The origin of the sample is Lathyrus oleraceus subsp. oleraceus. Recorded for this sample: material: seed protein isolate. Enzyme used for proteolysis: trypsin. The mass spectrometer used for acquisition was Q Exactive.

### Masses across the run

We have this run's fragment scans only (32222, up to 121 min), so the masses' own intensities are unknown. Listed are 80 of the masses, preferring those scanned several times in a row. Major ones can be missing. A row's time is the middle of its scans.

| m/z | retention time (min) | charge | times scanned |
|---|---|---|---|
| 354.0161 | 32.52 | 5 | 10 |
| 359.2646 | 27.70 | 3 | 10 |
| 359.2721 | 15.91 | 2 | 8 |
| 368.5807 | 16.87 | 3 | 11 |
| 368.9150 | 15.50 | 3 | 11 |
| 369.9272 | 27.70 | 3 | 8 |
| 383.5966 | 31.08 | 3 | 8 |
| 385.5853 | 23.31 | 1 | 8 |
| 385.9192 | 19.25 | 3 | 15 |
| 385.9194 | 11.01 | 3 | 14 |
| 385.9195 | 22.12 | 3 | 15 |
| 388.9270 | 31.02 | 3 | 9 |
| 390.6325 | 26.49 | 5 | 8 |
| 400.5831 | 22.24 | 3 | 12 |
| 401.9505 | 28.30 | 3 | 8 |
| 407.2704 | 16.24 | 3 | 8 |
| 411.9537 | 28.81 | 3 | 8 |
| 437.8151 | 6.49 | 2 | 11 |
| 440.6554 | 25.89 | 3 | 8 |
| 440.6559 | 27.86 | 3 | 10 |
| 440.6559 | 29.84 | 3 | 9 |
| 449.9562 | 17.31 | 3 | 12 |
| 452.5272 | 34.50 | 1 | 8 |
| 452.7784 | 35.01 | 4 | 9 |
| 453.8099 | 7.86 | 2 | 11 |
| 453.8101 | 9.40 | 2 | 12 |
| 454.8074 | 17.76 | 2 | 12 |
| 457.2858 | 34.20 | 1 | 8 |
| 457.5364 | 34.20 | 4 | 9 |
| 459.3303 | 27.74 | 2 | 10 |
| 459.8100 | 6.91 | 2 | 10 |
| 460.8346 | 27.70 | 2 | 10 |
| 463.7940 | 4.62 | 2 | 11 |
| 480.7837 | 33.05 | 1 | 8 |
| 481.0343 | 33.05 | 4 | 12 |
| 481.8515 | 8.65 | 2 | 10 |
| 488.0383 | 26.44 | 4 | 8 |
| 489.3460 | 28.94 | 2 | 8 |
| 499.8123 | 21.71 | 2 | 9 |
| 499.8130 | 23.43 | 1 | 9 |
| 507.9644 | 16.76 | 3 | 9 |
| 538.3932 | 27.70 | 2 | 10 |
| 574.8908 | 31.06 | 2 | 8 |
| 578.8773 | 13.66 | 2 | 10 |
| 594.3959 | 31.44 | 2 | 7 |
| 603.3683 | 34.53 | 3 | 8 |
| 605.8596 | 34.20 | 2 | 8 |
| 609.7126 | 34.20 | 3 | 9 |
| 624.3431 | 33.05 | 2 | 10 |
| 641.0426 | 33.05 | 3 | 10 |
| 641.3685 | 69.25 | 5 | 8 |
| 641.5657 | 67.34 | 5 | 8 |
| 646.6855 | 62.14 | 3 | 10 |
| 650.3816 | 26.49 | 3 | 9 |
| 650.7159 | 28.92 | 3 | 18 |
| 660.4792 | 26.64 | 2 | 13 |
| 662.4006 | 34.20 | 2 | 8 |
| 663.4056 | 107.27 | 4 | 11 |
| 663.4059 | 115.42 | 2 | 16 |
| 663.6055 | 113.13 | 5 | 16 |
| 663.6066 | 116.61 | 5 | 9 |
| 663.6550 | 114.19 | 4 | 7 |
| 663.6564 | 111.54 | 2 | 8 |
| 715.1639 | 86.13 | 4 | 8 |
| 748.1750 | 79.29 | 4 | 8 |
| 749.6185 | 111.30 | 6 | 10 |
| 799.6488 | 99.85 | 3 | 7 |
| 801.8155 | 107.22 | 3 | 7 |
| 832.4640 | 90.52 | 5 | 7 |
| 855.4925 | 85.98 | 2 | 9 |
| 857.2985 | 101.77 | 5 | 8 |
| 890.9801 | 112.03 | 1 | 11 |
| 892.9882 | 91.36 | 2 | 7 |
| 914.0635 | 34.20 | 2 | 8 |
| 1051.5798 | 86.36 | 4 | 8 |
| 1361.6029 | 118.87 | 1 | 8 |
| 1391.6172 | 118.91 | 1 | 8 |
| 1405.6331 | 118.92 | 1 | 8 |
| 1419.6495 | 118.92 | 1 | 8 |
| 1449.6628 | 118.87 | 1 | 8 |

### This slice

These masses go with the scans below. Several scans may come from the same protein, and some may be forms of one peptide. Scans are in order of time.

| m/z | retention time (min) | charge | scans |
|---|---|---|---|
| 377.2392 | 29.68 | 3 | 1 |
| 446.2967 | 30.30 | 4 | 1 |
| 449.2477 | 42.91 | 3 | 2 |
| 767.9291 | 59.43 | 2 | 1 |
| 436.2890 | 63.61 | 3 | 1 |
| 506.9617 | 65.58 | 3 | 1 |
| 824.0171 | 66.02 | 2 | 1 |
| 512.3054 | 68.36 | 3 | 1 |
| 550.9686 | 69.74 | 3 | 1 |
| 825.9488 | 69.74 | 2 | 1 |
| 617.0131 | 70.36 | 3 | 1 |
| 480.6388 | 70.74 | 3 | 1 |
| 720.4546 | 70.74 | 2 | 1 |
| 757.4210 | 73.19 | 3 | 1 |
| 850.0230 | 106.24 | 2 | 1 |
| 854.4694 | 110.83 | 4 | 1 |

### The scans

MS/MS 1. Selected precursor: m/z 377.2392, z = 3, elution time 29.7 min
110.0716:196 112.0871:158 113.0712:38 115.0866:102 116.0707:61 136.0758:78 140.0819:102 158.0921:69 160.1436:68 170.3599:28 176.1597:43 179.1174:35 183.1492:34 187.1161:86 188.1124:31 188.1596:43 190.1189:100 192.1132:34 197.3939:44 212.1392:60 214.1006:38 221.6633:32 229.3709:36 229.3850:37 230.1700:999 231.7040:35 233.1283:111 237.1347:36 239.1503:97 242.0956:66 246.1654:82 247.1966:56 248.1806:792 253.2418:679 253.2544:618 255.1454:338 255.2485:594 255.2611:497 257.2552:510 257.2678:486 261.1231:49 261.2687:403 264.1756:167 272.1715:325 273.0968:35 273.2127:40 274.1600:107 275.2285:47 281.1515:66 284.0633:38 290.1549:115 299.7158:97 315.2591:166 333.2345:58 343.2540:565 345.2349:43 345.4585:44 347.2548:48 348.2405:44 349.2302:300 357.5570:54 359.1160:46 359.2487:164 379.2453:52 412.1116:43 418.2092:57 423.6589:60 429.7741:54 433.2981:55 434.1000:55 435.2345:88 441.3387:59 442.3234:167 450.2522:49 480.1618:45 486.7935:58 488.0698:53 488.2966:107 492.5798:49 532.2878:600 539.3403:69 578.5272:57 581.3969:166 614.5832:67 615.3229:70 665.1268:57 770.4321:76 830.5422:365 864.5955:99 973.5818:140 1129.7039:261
Candidates:
#1 [TMT6plex]-LVRPYPR [0.99]
Protein: UBX domain-containing protein (KIW84_042067, A0A9D5AS47)
Annotated peaks: Imm-R-NH3 (112.0871) | Imm-Y (136.0758) | y1-NH3 (158.0921) | whole tag (230.1700) | y2-NH3 (255.1454) | y2 (272.1715) | b3++ (299.7158) | a1 (315.2591) | b1 (343.2540) | b4++ (348.2405) | y3-NH3 (418.2092) | b5++ (429.7741) | y3 (435.2345) | b2 (442.3234) | y4 (532.2878) | b3-NH3 (581.3969) | y6-NH3 (770.4321) | precursor (1129.7039)

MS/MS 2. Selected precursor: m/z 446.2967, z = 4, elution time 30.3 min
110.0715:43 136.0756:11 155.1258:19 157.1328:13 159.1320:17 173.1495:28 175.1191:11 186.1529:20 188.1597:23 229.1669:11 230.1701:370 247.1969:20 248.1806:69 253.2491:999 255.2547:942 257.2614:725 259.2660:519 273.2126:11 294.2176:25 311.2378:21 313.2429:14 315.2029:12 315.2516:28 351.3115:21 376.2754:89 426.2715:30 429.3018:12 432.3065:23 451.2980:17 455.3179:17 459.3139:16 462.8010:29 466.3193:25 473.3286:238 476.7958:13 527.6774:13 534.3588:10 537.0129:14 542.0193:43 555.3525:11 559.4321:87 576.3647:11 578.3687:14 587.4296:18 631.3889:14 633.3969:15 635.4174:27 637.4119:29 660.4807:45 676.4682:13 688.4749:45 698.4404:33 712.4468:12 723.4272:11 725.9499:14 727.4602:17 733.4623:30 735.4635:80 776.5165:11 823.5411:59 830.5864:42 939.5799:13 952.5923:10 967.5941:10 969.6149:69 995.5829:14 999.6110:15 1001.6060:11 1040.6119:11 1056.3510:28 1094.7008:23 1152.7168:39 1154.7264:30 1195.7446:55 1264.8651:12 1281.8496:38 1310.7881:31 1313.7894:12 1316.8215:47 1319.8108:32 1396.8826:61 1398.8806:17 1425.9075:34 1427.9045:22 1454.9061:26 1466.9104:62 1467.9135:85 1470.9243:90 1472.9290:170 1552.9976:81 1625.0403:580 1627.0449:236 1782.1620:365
Candidates:
#1 [TMT6plex]-K[TMT6plex]TYTK[TMT6plex]PK[TMT6plex] [0.90]
Protein: Ubiquitin-40S ribosomal protein S27a (KIW84_071704, A0A9D4VK46)
Annotated peaks: Imm-Y (136.0756) | whole tag (230.1701) | b1++ (294.2176) | y1 (376.2754) | b3++ (426.2715) | y2-H2O (455.3179) | y4++ (466.3193) | y2 (473.3286) | b4++ (476.7958) | a1 (559.4321) | b1 (587.4296) | a2 (660.4807) | b2 (688.4749) | a3 (823.5411) | y3 (830.5864) | b4 (952.5923) | y5 (1094.7008) | y6 (1195.7446) | precursor (1782.1620)

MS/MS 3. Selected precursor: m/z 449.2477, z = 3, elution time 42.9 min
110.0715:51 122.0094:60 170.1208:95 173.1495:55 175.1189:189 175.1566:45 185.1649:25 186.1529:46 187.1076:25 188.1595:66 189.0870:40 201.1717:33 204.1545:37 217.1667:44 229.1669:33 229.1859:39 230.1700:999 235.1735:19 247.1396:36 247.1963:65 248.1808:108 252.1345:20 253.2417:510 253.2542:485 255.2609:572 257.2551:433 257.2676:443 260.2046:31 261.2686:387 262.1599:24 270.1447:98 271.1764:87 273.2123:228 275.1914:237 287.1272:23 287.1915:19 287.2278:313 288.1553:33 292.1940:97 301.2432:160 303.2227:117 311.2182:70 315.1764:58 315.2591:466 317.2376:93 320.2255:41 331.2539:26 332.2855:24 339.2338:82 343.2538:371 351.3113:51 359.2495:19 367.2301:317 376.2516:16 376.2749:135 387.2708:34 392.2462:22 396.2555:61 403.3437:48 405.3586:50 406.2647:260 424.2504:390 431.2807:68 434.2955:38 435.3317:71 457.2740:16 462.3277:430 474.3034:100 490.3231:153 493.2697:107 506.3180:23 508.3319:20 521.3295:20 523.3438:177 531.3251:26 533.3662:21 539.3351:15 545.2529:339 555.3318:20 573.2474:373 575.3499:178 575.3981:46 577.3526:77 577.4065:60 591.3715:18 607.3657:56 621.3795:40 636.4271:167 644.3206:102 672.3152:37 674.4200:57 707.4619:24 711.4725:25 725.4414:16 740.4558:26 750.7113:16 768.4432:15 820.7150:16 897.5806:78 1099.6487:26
Candidates:
#1 [+229.1629]-HGC[+45.9877]VVTSVLR [0.90]
Protein: Sucrose-phosphatase (KIW84_062492, A0A9D4W606)
Annotated peaks: Imm-H (110.0715) | y1 (175.1189) | whole tag (230.1700) | y2-NH3 (271.1764) | b3++ (287.1272) | a1 (339.2338) | b1 (367.2301) | y3 (387.2708) | a2 (396.2555) | b2 (424.2504) | y4-NH3 (457.2740) | y4 (474.3034) | a3 (545.2529) | b3 (573.2474) | y5 (575.3499) | a4 (644.3206) | b4 (672.3152) | y6 (674.4200)

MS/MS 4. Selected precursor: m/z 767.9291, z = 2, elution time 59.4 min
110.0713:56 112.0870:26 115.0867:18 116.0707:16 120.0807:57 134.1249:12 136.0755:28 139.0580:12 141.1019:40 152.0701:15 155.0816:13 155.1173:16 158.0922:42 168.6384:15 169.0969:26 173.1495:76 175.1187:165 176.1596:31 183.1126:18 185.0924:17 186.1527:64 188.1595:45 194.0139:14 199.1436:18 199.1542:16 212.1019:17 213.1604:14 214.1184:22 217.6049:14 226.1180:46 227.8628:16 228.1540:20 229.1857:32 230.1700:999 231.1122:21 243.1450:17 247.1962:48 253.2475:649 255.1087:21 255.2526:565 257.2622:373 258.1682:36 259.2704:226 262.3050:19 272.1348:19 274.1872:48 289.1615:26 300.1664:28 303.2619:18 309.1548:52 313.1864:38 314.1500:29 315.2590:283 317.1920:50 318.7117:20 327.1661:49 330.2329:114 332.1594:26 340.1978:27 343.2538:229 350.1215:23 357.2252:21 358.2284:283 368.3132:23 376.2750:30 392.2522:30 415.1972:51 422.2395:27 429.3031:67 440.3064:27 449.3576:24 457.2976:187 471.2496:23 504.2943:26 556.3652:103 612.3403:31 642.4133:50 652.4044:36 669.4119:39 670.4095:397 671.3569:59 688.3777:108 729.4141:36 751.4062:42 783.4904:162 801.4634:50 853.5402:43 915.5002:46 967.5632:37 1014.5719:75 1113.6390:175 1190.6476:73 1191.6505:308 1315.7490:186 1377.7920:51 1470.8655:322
Candidates:
#1 [TMT6plex]-QVVNIPSFM[Oxidation]VR [0.90]
Protein: 40S ribosomal protein S9-2 (KIW84_041682, A0A9D4XAX4)
Annotated peaks: Imm-R-NH3 (112.0870) | Imm-F (120.0807) | y1-NH3 (158.0922) | y1 (175.1187) | whole tag (230.1700) | y2 (274.1872) | VVN internal (313.1864) | PSF-H2O internal (314.1500) | a1 (330.2329) | PSF internal (332.1594) | y3-CH4SO (357.2252) | b1 (358.2284) | a2 (429.3031) | b2 (457.2976) | y4-CH4SO (504.2943) | b3 (556.3652) | a4 (642.4133) | b4 (670.4095) | y6-CH4SO (688.3777) | b5 (783.4904) | y7-CH4SO (801.4634) | y8-CH4SO (915.5002) | y9-CH4SO (1014.5719) | y10-CH4SO (1113.6390)

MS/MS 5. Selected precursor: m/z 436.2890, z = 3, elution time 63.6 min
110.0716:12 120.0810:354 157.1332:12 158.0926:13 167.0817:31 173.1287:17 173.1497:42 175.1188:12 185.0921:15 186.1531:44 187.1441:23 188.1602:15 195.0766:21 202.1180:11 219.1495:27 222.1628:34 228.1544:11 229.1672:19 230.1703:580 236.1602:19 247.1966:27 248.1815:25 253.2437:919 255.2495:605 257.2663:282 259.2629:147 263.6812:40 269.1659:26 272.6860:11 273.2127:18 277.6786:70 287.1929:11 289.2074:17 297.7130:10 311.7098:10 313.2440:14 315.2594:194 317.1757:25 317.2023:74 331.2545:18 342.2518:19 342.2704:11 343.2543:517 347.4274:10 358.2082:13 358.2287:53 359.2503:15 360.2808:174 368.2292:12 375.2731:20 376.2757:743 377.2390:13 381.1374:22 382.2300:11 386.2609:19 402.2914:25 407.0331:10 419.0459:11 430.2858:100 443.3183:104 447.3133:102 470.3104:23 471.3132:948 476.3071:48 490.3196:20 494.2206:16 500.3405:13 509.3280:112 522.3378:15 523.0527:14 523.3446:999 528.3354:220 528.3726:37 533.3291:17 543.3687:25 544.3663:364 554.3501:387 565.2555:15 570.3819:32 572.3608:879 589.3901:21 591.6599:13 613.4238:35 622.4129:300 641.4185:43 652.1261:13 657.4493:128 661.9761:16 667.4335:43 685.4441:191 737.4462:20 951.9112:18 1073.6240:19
Candidates:
#1 [TMT6plex]-LQTLVFK[TMT6plex] [0.98]
Protein: 40S ribosomal protein S9-2 (KIW84_041682, A0A9D4XAX4)
Annotated peaks: Imm-F (120.0810) | whole tag (230.1703) | y3++ (311.7098) | a1 (315.2594) | b1 (343.2543) | y1-NH3 (359.2503) | y1 (376.2757) | precursor-H2O+++ (430.2858) | a2 (443.3183) | b2 (471.3132) | y2 (523.3446) | a3 (544.3663) | b3-H2O (554.3501) | b3 (572.3608) | y3 (622.4129) | a4 (657.4493) | b4-H2O (667.4335) | b4 (685.4441)

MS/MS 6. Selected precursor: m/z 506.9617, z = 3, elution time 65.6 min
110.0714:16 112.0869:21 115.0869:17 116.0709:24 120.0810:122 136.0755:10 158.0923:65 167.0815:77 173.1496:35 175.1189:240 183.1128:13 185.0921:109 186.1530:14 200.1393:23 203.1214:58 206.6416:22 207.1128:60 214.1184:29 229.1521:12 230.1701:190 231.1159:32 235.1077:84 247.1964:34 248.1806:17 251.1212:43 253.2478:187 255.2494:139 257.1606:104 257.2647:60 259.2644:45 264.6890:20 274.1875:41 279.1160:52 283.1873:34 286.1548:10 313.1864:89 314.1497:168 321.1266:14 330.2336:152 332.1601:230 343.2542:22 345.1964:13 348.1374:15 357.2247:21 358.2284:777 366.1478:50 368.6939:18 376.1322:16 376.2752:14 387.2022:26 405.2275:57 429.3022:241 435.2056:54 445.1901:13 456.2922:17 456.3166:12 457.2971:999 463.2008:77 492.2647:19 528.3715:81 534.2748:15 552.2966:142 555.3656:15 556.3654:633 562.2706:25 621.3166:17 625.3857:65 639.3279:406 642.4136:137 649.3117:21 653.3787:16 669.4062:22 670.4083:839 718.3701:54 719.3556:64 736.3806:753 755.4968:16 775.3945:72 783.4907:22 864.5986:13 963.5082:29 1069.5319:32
Compared with scan 4, the neutral mass is about 15.98 Da lighter. Recurring here: that scan's b1, b2, b3, b4, b5, y1 and y2.
Candidates:
#1 [TMT6plex]-QVVNIPSFMVR [0.99]
Protein: 40S ribosomal protein S9-2 (KIW84_041682, A0A9D4XAX4)
Annotated peaks: Imm-R-NH3 (112.0869) | Imm-F (120.0810) | y1-NH3 (158.0923) | PS-H2O internal (167.0815) | y1 (175.1189) | PS internal (185.0921) | MV-CO internal (203.1214) | SF-CO internal (207.1128) | VN internal (214.1184) | whole tag (230.1701) | MV internal (231.1159) | SF internal (235.1077) | FM-CO internal (251.1212) | y2-NH3 (257.1606) | y2 (274.1875) | FM internal (279.1160) | VVN internal (313.1864) | PSF-H2O internal (314.1497) | a1 (330.2336) | PSF internal (332.1601) | SFM-H2O internal (348.1374) | b1 (358.2284) | SFM internal (366.1478) | y6++ (368.6939) | y3 (405.2275) | a2 (429.3022) | b2 (457.2971) | PSFM internal (463.2008) | a3 (528.3715) | y4 (552.2966) | b3 (556.3654) | PSFMV internal (562.2706) | y5-H2O (621.3166) | y5 (639.3279) | a4 (642.4136) | b4-NH3 (653.3787) | b4 (670.4083) | y6-H2O (718.3701) | y6-NH3 (719.3556) | y6 (736.3806) | a5 (755.4968) | b5 (783.4907) | y8 (963.5082)

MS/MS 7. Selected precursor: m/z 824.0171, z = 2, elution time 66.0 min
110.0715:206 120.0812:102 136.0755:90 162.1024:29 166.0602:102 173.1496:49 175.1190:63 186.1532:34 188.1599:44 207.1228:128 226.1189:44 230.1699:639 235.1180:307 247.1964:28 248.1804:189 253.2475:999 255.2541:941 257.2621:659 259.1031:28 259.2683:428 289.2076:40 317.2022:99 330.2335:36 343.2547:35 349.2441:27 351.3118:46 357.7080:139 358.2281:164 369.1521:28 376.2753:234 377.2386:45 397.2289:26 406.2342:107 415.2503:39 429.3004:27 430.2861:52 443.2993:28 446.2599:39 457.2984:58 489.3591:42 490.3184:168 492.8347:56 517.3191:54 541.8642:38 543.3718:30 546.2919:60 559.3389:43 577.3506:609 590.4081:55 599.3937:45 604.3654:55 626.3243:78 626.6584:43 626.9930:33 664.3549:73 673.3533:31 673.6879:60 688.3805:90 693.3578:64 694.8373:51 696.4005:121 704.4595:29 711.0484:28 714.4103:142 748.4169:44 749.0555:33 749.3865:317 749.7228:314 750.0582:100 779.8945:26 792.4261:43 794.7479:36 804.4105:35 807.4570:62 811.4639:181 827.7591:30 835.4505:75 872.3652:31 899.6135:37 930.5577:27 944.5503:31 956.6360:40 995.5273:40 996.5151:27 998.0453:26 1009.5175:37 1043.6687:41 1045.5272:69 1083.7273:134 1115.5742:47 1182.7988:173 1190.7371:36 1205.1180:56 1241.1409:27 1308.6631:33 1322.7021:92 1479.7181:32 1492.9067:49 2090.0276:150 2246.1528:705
Candidates:
#1 [TMT6plex]-QVFSGPIVTLK[TMT6plex] [0.90]
Protein: 4-hydroxy-4-methyl-2-oxoglutarate aldolase (KIW84_033423, A0A9D4XWV6)
Annotated peaks: Imm-F (120.0812) | whole tag (230.1699) | a1 (330.2335) | b1 (358.2281) | y1 (376.2753) | a2 (429.3004) | b2 (457.2984) | y2 (489.3591) | y3 (590.4081) | b3 (604.3654) | b5 (748.4169) | y6 (899.6135) | y7 (956.6360) | y8 (1043.6687) | y9 (1190.7371)

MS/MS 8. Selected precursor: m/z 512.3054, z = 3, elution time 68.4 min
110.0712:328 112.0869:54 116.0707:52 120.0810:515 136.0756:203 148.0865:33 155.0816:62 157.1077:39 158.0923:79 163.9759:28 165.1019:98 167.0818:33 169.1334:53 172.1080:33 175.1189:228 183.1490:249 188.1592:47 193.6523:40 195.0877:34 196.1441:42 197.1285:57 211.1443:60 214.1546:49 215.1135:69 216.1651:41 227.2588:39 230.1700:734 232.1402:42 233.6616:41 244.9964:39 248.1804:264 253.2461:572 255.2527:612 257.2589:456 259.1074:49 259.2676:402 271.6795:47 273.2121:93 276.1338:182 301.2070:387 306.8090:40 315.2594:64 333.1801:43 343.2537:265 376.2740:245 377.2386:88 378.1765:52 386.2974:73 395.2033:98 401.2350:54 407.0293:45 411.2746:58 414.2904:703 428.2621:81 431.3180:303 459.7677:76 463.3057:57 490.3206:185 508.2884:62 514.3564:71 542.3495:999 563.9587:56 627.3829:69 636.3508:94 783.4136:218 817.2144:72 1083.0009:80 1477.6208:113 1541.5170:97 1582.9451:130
Candidates:
#1 [TMT6plex]-ALQPIFQIYGR [0.99]
Protein: 4-hydroxy-4-methyl-2-oxoglutarate aldolase (KIW84_033423, A0A9D4XWV6)
Annotated peaks: Imm-R-NH3 (112.0869) | Imm-F (120.0810) | Imm-Y (136.0756) | y1-H2O (157.1077) | y1-NH3 (158.0923) | y1 (175.1189) | y2-NH3 (215.1135) | whole tag (230.1700) | y2 (232.1402) | a1 (273.2121) | b1 (301.2070) | y3-NH3 (378.1765) | a2 (386.2974) | y3 (395.2033) | b2 (414.2904) | y4 (508.2884) | a3 (514.3564) | b3 (542.3495) | y5 (636.3508) | y6 (783.4136)

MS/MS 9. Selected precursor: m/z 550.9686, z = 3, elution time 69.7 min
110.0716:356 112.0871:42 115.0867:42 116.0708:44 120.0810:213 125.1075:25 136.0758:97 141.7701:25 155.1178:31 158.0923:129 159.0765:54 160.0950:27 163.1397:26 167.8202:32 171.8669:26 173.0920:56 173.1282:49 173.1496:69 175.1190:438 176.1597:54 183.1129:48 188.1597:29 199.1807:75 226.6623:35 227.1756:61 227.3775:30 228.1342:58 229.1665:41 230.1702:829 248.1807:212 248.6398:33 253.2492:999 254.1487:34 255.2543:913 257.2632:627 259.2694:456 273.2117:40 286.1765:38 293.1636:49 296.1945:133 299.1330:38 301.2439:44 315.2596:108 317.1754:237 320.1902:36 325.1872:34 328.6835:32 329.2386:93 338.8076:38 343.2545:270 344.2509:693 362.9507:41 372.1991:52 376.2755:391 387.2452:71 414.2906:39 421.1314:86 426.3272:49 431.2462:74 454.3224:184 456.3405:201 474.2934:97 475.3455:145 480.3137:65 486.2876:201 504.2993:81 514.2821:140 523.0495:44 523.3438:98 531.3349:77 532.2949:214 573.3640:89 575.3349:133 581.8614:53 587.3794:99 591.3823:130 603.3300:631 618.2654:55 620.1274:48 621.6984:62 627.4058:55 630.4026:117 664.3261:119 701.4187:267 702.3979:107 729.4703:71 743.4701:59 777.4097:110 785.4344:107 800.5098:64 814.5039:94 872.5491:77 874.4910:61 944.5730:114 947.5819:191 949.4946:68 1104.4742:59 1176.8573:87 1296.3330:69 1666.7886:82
Candidates:
#1 [+229.1629]-GGSTAVTAILINC[+45.9877]R [0.90]
Protein: protein-serine/threonine phosphatase (KIW84_044255, A0A9D4XI04)
Annotated peaks: Imm-R-NH3 (112.0871) | y1-NH3 (158.0923) | y1 (175.1190) | whole tag (230.1702) | y3-NH3 (421.1314) | b3 (431.2462) | a4 (504.2993) | b4-H2O (514.2821) | b4 (532.2949) | a5 (575.3349) | b5 (603.3300) | y5 (664.3261) | b6 (702.3979) | y6 (777.4097) | b7-H2O (785.4344) | b8 (874.4910) | y8 (949.4946)

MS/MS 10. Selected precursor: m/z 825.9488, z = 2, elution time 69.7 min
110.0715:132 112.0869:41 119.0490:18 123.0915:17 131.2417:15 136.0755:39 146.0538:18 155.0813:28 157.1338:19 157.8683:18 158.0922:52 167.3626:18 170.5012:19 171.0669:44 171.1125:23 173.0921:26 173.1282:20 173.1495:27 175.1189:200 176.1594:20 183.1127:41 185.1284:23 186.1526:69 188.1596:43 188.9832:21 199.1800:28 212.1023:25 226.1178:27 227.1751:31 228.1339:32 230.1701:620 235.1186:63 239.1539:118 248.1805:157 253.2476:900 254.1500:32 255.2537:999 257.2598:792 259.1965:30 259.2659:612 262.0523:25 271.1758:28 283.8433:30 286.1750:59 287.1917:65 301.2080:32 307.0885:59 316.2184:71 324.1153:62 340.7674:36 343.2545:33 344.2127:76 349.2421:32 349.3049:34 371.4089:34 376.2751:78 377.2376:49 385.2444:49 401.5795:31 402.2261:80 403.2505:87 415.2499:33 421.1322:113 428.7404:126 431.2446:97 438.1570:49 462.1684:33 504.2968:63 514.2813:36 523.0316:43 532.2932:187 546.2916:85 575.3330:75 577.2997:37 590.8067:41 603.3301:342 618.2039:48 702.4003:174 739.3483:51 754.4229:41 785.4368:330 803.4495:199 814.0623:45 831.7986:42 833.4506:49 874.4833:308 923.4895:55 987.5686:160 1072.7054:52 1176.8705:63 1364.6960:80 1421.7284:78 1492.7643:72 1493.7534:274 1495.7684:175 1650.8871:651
The same neutral mass as scan 9, in a different charge state and at about the same time. Shared peaks include scan 9's b3, b4, b5, b6, b8 and y1.
Candidates:
#1 [+229.1629]-GGSTAVTAILINC[+45.9877]R [0.90]
Protein: protein-serine/threonine phosphatase (KIW84_044255, A0A9D4XI04)
Annotated peaks: Imm-R-NH3 (112.0869) | y1-NH3 (158.0922) | y1 (175.1189) | whole tag (230.1701) | a1 (259.1965) | TAI internal (286.1750) | b1 (287.1917) | y2-NH3 (307.0885) | a2 (316.2184) | y2 (324.1153) | b2 (344.2127) | VTAI internal (385.2444) | a3 (403.2505) | y3-NH3 (421.1322) | b3 (431.2446) | y3 (438.1570) | a4 (504.2968) | b4-H2O (514.2813) | b4 (532.2932) | a5 (575.3330) | b5 (603.3301) | b6 (702.4003) | b7-H2O (785.4368) | b7 (803.4495) | b8 (874.4833) | b9 (987.5686) | y13 (1364.6960) | precursor (1650.8871)

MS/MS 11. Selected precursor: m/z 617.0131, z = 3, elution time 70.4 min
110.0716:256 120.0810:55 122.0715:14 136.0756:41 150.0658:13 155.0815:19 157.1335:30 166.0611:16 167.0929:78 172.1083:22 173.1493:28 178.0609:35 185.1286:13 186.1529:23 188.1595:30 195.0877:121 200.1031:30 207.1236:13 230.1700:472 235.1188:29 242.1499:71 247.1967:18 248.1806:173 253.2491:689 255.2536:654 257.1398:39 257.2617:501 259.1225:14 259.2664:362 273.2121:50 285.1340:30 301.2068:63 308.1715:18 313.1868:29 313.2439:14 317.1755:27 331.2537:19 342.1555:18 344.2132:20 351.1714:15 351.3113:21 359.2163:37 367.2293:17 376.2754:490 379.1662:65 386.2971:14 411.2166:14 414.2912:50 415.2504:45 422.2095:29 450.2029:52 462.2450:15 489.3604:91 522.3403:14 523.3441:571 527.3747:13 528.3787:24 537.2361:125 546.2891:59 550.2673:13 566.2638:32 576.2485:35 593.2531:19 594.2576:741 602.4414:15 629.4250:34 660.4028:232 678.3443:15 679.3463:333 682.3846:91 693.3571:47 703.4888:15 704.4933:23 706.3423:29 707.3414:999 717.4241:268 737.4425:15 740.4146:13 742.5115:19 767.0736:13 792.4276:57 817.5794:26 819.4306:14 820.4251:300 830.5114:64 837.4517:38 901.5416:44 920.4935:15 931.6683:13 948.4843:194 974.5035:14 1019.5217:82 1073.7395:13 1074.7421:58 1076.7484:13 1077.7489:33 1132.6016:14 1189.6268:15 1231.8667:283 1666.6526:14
Candidates:
#1 [+229.1629]-C[+45.9877]ASGIIQAIGHFK[+229.1629] [0.90]
Protein: Sucrose-phosphatase (KIW84_062492, A0A9D4W606)
Annotated peaks: Imm-H (110.0716) | Imm-F (120.0810) | AI-CO internal (157.1335) | GH-CO internal (167.0929) | QA-CO internal (172.1083) | AI internal (185.1286) | GH internal (195.0877) | QA internal (200.1031) | whole tag (230.1700) | IQ internal (242.1499) | HF-CO internal (257.1398) | HF internal (285.1340) | IGH internal (308.1715) | IQA internal (313.1868) | GHF internal (342.1555) | a1 (351.1714) | y4++ (359.2163) | y1 (376.2754) | b1 (379.1662) | a2 (422.2095) | b2 (450.2029) | y2 (523.3441) | b3 (537.2361) | a4 (566.2638) | b4-H2O (576.2485) | b4 (594.2576) | y3 (660.4028) | a5 (679.3463) | b5 (707.3414) | y4 (717.4241) | a6 (792.4276) | b6 (820.4251) | y5 (830.5114) | y6 (901.5416) | a7 (920.4935) | b7 (948.4843) | b8 (1019.5217) | b9 (1132.6016) | b10 (1189.6268)

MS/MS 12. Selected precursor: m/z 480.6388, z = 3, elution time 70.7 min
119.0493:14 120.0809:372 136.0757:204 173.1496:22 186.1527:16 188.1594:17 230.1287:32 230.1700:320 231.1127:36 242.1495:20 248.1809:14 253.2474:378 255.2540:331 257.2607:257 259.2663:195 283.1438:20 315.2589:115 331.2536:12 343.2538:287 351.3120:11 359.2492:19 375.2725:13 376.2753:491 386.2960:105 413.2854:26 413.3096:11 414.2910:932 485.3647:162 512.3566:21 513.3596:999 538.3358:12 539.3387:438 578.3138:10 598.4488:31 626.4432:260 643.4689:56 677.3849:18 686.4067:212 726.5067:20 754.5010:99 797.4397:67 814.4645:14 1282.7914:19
Candidates:
#1 [TMT6plex]-LAVLQFYK[TMT6plex] [0.99]
Protein: Ubiquitin-40S ribosomal protein S27a (KIW84_071704, A0A9D4VK46)
Annotated peaks: Imm-F (120.0809) | Imm-Y (136.0757) | whole tag (230.1700) | LQ internal (242.1495) | a1 (315.2589) | b1 (343.2538) | y1-NH3 (359.2492) | y1 (376.2753) | a2 (386.2960) | b2 (414.2910) | a3 (485.3647) | b3 (513.3596) | y2 (539.3387) | a4 (598.4488) | b4 (626.4432) | y3 (686.4067) | a5 (726.5067) | b5 (754.5010) | y4-NH3 (797.4397) | y4 (814.4645)

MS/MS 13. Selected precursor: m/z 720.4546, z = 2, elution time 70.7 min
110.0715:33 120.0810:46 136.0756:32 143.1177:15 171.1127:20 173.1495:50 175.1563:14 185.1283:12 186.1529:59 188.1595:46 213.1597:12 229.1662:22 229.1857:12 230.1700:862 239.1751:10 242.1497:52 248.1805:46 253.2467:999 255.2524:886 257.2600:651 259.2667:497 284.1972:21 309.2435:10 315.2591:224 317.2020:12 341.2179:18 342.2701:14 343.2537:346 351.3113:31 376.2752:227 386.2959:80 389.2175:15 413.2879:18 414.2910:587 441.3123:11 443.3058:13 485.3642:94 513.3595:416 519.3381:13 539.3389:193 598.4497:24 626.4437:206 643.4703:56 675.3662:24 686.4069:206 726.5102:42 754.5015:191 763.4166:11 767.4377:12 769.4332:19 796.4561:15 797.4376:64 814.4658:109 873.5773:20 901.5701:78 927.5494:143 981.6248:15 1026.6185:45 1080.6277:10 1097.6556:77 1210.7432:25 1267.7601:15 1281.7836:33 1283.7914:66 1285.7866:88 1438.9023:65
The same neutral mass as scan 12, at another charge and at about the same time. Shared peaks include that scan's b2, b3, b4, b5, y1, y2, y3 and y4.
Candidates:
#1 [TMT6plex]-LAVLQFYK[TMT6plex] [0.99]
Protein: Ubiquitin-40S ribosomal protein S27a (KIW84_071704, A0A9D4VK46)
Annotated peaks: Imm-F (120.0810) | Imm-Y (136.0756) | AV-CO internal (143.1177) | AV internal (171.1127) | VL internal (213.1597) | whole tag (230.1700) | LQ internal (242.1497) | AVL internal (284.1972) | a1 (315.2591) | VLQ internal (341.2179) | b1 (343.2537) | y1 (376.2752) | a2 (386.2959) | LQF internal (389.2175) | b2 (414.2910) | a3 (485.3642) | b3 (513.3595) | y2 (539.3389) | a4 (598.4497) | b4 (626.4437) | y3 (686.4069) | a5 (726.5102) | b5 (754.5015) | y4-H2O (796.4561) | y4-NH3 (797.4376) | y4 (814.4658) | a6 (873.5773) | b6 (901.5701) | y5 (927.5494) | y6 (1026.6185) | y7-NH3 (1080.6277) | y7 (1097.6556)

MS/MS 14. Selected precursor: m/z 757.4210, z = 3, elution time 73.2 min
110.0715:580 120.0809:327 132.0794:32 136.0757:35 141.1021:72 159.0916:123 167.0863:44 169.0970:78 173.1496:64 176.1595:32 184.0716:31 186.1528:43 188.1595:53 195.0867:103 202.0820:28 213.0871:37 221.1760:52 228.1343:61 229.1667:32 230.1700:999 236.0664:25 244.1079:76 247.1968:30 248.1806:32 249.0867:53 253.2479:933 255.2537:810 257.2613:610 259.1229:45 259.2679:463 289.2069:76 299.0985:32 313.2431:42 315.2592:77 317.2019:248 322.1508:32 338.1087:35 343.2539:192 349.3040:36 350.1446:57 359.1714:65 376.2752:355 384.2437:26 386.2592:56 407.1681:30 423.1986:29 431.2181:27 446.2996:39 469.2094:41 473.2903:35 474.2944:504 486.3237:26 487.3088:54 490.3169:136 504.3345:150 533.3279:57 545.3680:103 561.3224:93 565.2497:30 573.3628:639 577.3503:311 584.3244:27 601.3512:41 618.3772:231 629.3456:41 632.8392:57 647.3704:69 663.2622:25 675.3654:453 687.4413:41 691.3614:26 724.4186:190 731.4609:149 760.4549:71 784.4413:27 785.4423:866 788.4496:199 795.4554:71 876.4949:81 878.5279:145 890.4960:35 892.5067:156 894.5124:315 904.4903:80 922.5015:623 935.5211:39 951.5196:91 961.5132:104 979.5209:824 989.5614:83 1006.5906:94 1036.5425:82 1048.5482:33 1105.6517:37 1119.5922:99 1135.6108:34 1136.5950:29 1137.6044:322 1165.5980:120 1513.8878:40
Candidates:
#1 [TMT6plex]-LMVPDHGWVQFLNQK[TMT6plex] [0.99]
Protein: Sucrose-phosphatase (KIW84_062492, A0A9D4W606)
Annotated peaks: Imm-H (110.0715) | Imm-F (120.0809) | Imm-W (159.0916) | HG internal (195.0867) | PD internal (213.0871) | VQ internal (228.1343) | whole tag (230.1700) | GW internal (244.1079) | a1 (315.2592) | b1 (343.2539) | PDH internal (350.1446) | y1 (376.2752) | PDHG internal (407.1681) | a2 (446.2996) | b2 (474.2944) | y2-H2O (486.3237) | y2-NH3 (487.3088) | y2 (504.3345) | a3 (545.3680) | b3 (573.3628) | y3-NH3 (601.3512) | y3 (618.3772) | b9++ (632.8392) | y4 (731.4609) | b5 (785.4423) | y5 (878.5279) | a6 (894.5124) | b6-H2O (904.4903) | b6 (922.5015) | b7-H2O (961.5132) | b7 (979.5209) | y6-NH3 (989.5614) | y6 (1006.5906) | y7 (1105.6517) | a8 (1137.6044) | b8 (1165.5980)

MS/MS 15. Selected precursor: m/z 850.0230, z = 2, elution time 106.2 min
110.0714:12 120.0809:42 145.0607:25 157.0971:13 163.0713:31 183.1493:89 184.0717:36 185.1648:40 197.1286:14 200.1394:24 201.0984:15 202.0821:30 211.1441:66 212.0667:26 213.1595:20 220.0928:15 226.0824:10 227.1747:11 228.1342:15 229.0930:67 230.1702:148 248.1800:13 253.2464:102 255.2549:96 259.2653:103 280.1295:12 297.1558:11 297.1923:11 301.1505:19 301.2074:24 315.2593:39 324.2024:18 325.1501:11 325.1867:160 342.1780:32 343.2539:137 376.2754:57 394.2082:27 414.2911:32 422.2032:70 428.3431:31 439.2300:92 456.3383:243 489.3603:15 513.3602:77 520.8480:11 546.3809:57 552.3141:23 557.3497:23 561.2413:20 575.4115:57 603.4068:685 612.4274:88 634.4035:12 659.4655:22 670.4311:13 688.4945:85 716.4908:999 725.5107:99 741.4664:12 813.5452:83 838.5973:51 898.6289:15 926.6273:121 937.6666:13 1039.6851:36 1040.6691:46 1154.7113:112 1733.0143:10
Candidates:
#1 [TMT6plex]-LIFIPINNIIVGSG [0.99]
Protein: Protein transport protein Sec61 subunit gamma (KIW84_040530, A0A9D5AIP6)
Annotated peaks: Imm-F (120.0809) | y2-H2O (145.0607) | VG internal (157.0971) | y2 (163.0713) | IP-CO internal (183.1493) | IV-CO internal (185.1648) | IN-CO internal (200.1394) | NN-CO internal (201.0984) | y3-H2O (202.0821) | IP internal (211.1441) | IV internal (213.1595) | y3 (220.0928) | II internal (227.1747) | IN internal (228.1342) | NN internal (229.0930) | whole tag (230.1702) | y4-H2O (301.1505) | a1 (315.2593) | PIN internal (325.1867) | INN internal (342.1780) | b1 (343.2539) | a2 (428.3431) | PINN internal (439.2300) | b2 (456.3383) | PINNI internal (552.3141) | a3 (575.4115) | b3 (603.4068) | a4 (688.4945) | b4 (716.4908) | b5 (813.5452) | a6 (898.6289) | b6 (926.6273) | b7 (1040.6691) | b8 (1154.7113)

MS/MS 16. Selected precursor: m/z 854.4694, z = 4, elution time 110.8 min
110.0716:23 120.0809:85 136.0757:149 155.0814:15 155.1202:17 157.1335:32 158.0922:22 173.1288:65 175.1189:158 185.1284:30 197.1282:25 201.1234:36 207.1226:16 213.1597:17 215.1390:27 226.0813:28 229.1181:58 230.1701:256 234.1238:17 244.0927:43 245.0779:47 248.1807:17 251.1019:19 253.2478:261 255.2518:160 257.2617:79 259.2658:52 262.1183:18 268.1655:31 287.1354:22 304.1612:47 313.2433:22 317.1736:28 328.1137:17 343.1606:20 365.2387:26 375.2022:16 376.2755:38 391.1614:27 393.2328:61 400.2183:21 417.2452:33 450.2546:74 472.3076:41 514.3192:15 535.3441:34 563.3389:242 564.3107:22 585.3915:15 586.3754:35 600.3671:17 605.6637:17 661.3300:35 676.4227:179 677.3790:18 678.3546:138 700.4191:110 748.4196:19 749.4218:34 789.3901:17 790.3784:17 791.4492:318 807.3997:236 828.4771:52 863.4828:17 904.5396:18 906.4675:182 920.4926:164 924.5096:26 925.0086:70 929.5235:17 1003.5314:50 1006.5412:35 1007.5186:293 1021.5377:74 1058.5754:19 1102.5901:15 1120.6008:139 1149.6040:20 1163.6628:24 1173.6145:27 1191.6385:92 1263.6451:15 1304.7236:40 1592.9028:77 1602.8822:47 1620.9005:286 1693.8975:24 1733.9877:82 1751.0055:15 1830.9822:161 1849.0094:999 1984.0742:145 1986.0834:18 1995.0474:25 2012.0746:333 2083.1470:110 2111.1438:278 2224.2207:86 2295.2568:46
Candidates:
#1 [TMT6plex]-YGLLDETQNK[TMT6plex]LDYVLALTVENFLER [0.99]
Protein: 40S ribosomal protein S9-2 (KIW84_041682, A0A9D4XAX4)
Annotated peaks: Imm-F (120.0809) | Imm-Y (136.0757) | LA-CO internal (157.1335) | y1-NH3 (158.0922) | TV-CO internal (173.1288) | y1 (175.1189) | LA internal (185.1284) | LT-H2O internal (197.1282) | TV internal (201.1234) | VL internal (213.1597) | LT internal (215.1390) | EN-H2O internal (226.0813) | LD internal (229.1181) | whole tag (230.1701) | NF-CO internal (234.1238) | EN internal (244.0927) | DE internal (245.0779) | NF internal (262.1183) | y2-NH3 (287.1354) | y2 (304.1612) | VEN internal (343.1606) | a1 (365.2387) | NFL internal (375.2022) | ENF internal (391.1614) | b1 (393.2328) | y3-NH3 (400.2183) | y3 (417.2452) | b2 (450.2546) | NK[TMT6plex] internal (472.3076) | a3 (535.3441) | b3 (563.3389) | y4 (564.3107) | NK[TMT6plex]L internal (585.3915) | K[TMT6plex]LD internal (586.3754) | QNK[TMT6plex] internal (600.3671) | y5-NH3 (661.3300) | b4 (676.4227) | y5 (678.3546) | NK[TMT6plex]LD internal (700.4191) | y6-H2O (789.3901) | y6-NH3 (790.3784) | b5 (791.4492) | y6 (807.3997) | y7 (906.4675) | b6 (920.4926) | b12++ (925.0086) | b7-H2O (1003.5314) | b13++ (1006.5412) | y8 (1007.5186) | b7 (1021.5377) | y9-H2O (1102.5901) | y9 (1120.6008) | b8 (1149.6040) | y10 (1191.6385) | b9 (1263.6451) | y11 (1304.7236) | a10 (1592.9028) | b10-H2O (1602.8822) | b10 (1620.9005) | b11 (1733.9877) | b12 (1849.0094) | a13 (1984.0742) | b13-NH3 (1995.0474) | b13 (2012.0746) | a14 (2083.1470) | b14 (2111.1438) | b15 (2224.2207) | b16 (2295.2568)

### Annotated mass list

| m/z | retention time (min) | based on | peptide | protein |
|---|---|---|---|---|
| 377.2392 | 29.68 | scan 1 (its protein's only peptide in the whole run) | [TMT6plex]-LVRPYPR | UBX domain-containing protein (A0A9D5AS47) (rests on one peptide) |
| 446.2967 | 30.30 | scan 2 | [TMT6plex]-K[TMT6plex]TYTK[TMT6plex]PK[TMT6plex] | Ubiquitin-40S ribosomal protein S27a (A0A9D4VK46) |
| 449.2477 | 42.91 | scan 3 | [+229.1629]-HGC[+45.9877]VVTSVLR | Sucrose-phosphatase (A0A9D4W606) |
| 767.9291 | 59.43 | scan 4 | [TMT6plex]-QVVNIPSFM[Oxidation]VR | 40S ribosomal protein S9-2 (A0A9D4XAX4) |
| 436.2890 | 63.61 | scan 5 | [TMT6plex]-LQTLVFK[TMT6plex] | 40S ribosomal protein S9-2 (A0A9D4XAX4) |
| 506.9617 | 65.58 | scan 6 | [TMT6plex]-QVVNIPSFMVR | 40S ribosomal protein S9-2 (A0A9D4XAX4) |
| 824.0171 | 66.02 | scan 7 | [TMT6plex]-QVFSGPIVTLK[TMT6plex] | 4-hydroxy-4-methyl-2-oxoglutarate aldolase (A0A9D4XWV6) |
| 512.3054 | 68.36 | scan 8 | [TMT6plex]-ALQPIFQIYGR | 4-hydroxy-4-methyl-2-oxoglutarate aldolase (A0A9D4XWV6) |
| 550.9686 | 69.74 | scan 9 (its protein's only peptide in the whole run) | [+229.1629]-GGSTAVTAILINC[+45.9877]R | protein-serine/threonine phosphatase (A0A9D4XI04) (rests on one peptide) |
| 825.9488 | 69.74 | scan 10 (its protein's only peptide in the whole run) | [+229.1629]-GGSTAVTAILINC[+45.9877]R | protein-serine/threonine phosphatase (A0A9D4XI04) (rests on one peptide) |
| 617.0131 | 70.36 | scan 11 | [+229.1629]-C[+45.9877]ASGIIQAIGHFK[+229.1629] | Sucrose-phosphatase (A0A9D4W606) |
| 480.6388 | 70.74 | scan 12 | [TMT6plex]-LAVLQFYK[TMT6plex] | Ubiquitin-40S ribosomal protein S27a (A0A9D4VK46) |
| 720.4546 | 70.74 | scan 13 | [TMT6plex]-LAVLQFYK[TMT6plex] | Ubiquitin-40S ribosomal protein S27a (A0A9D4VK46) |
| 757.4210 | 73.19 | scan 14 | [TMT6plex]-LMVPDHGWVQFLNQK[TMT6plex] | Sucrose-phosphatase (A0A9D4W606) |
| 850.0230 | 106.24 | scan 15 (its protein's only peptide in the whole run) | [TMT6plex]-LIFIPINNIIVGSG | Protein transport protein Sec61 subunit gamma (A0A9D5AIP6) (rests on one peptide) |
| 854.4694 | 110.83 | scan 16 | [TMT6plex]-YGLLDETQNK[TMT6plex]LDYVLALTVENFLER | 40S ribosomal protein S9-2 (A0A9D4XAX4) |

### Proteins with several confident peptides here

- Scans 2, 12 and 13: 2 peptides of Ubiquitin-40S ribosomal protein S27a (KIW84_071704, A0A9D4VK46). These scans cover residues 94-100 and 111-118 of its 166 residues.
- Scans 3, 11 and 14: 3 peptides of Sucrose-phosphatase (KIW84_062492, A0A9D4W606). These scans cover residues 87-101, 248-260 and 384-393 of its 419 residues.
- Scans 4, 5, 6 and 16: 3 peptides of 40S ribosomal protein S9-2 (KIW84_041682, A0A9D4XAX4). These scans cover residues 238-262, 264-270 and 294-304 of its 350 residues.
- Scans 7 and 8: 2 peptides of 4-hydroxy-4-methyl-2-oxoglutarate aldolase (KIW84_033423, A0A9D4XWV6). These scans cover residues 24-34 and 36-46 of its 166 residues.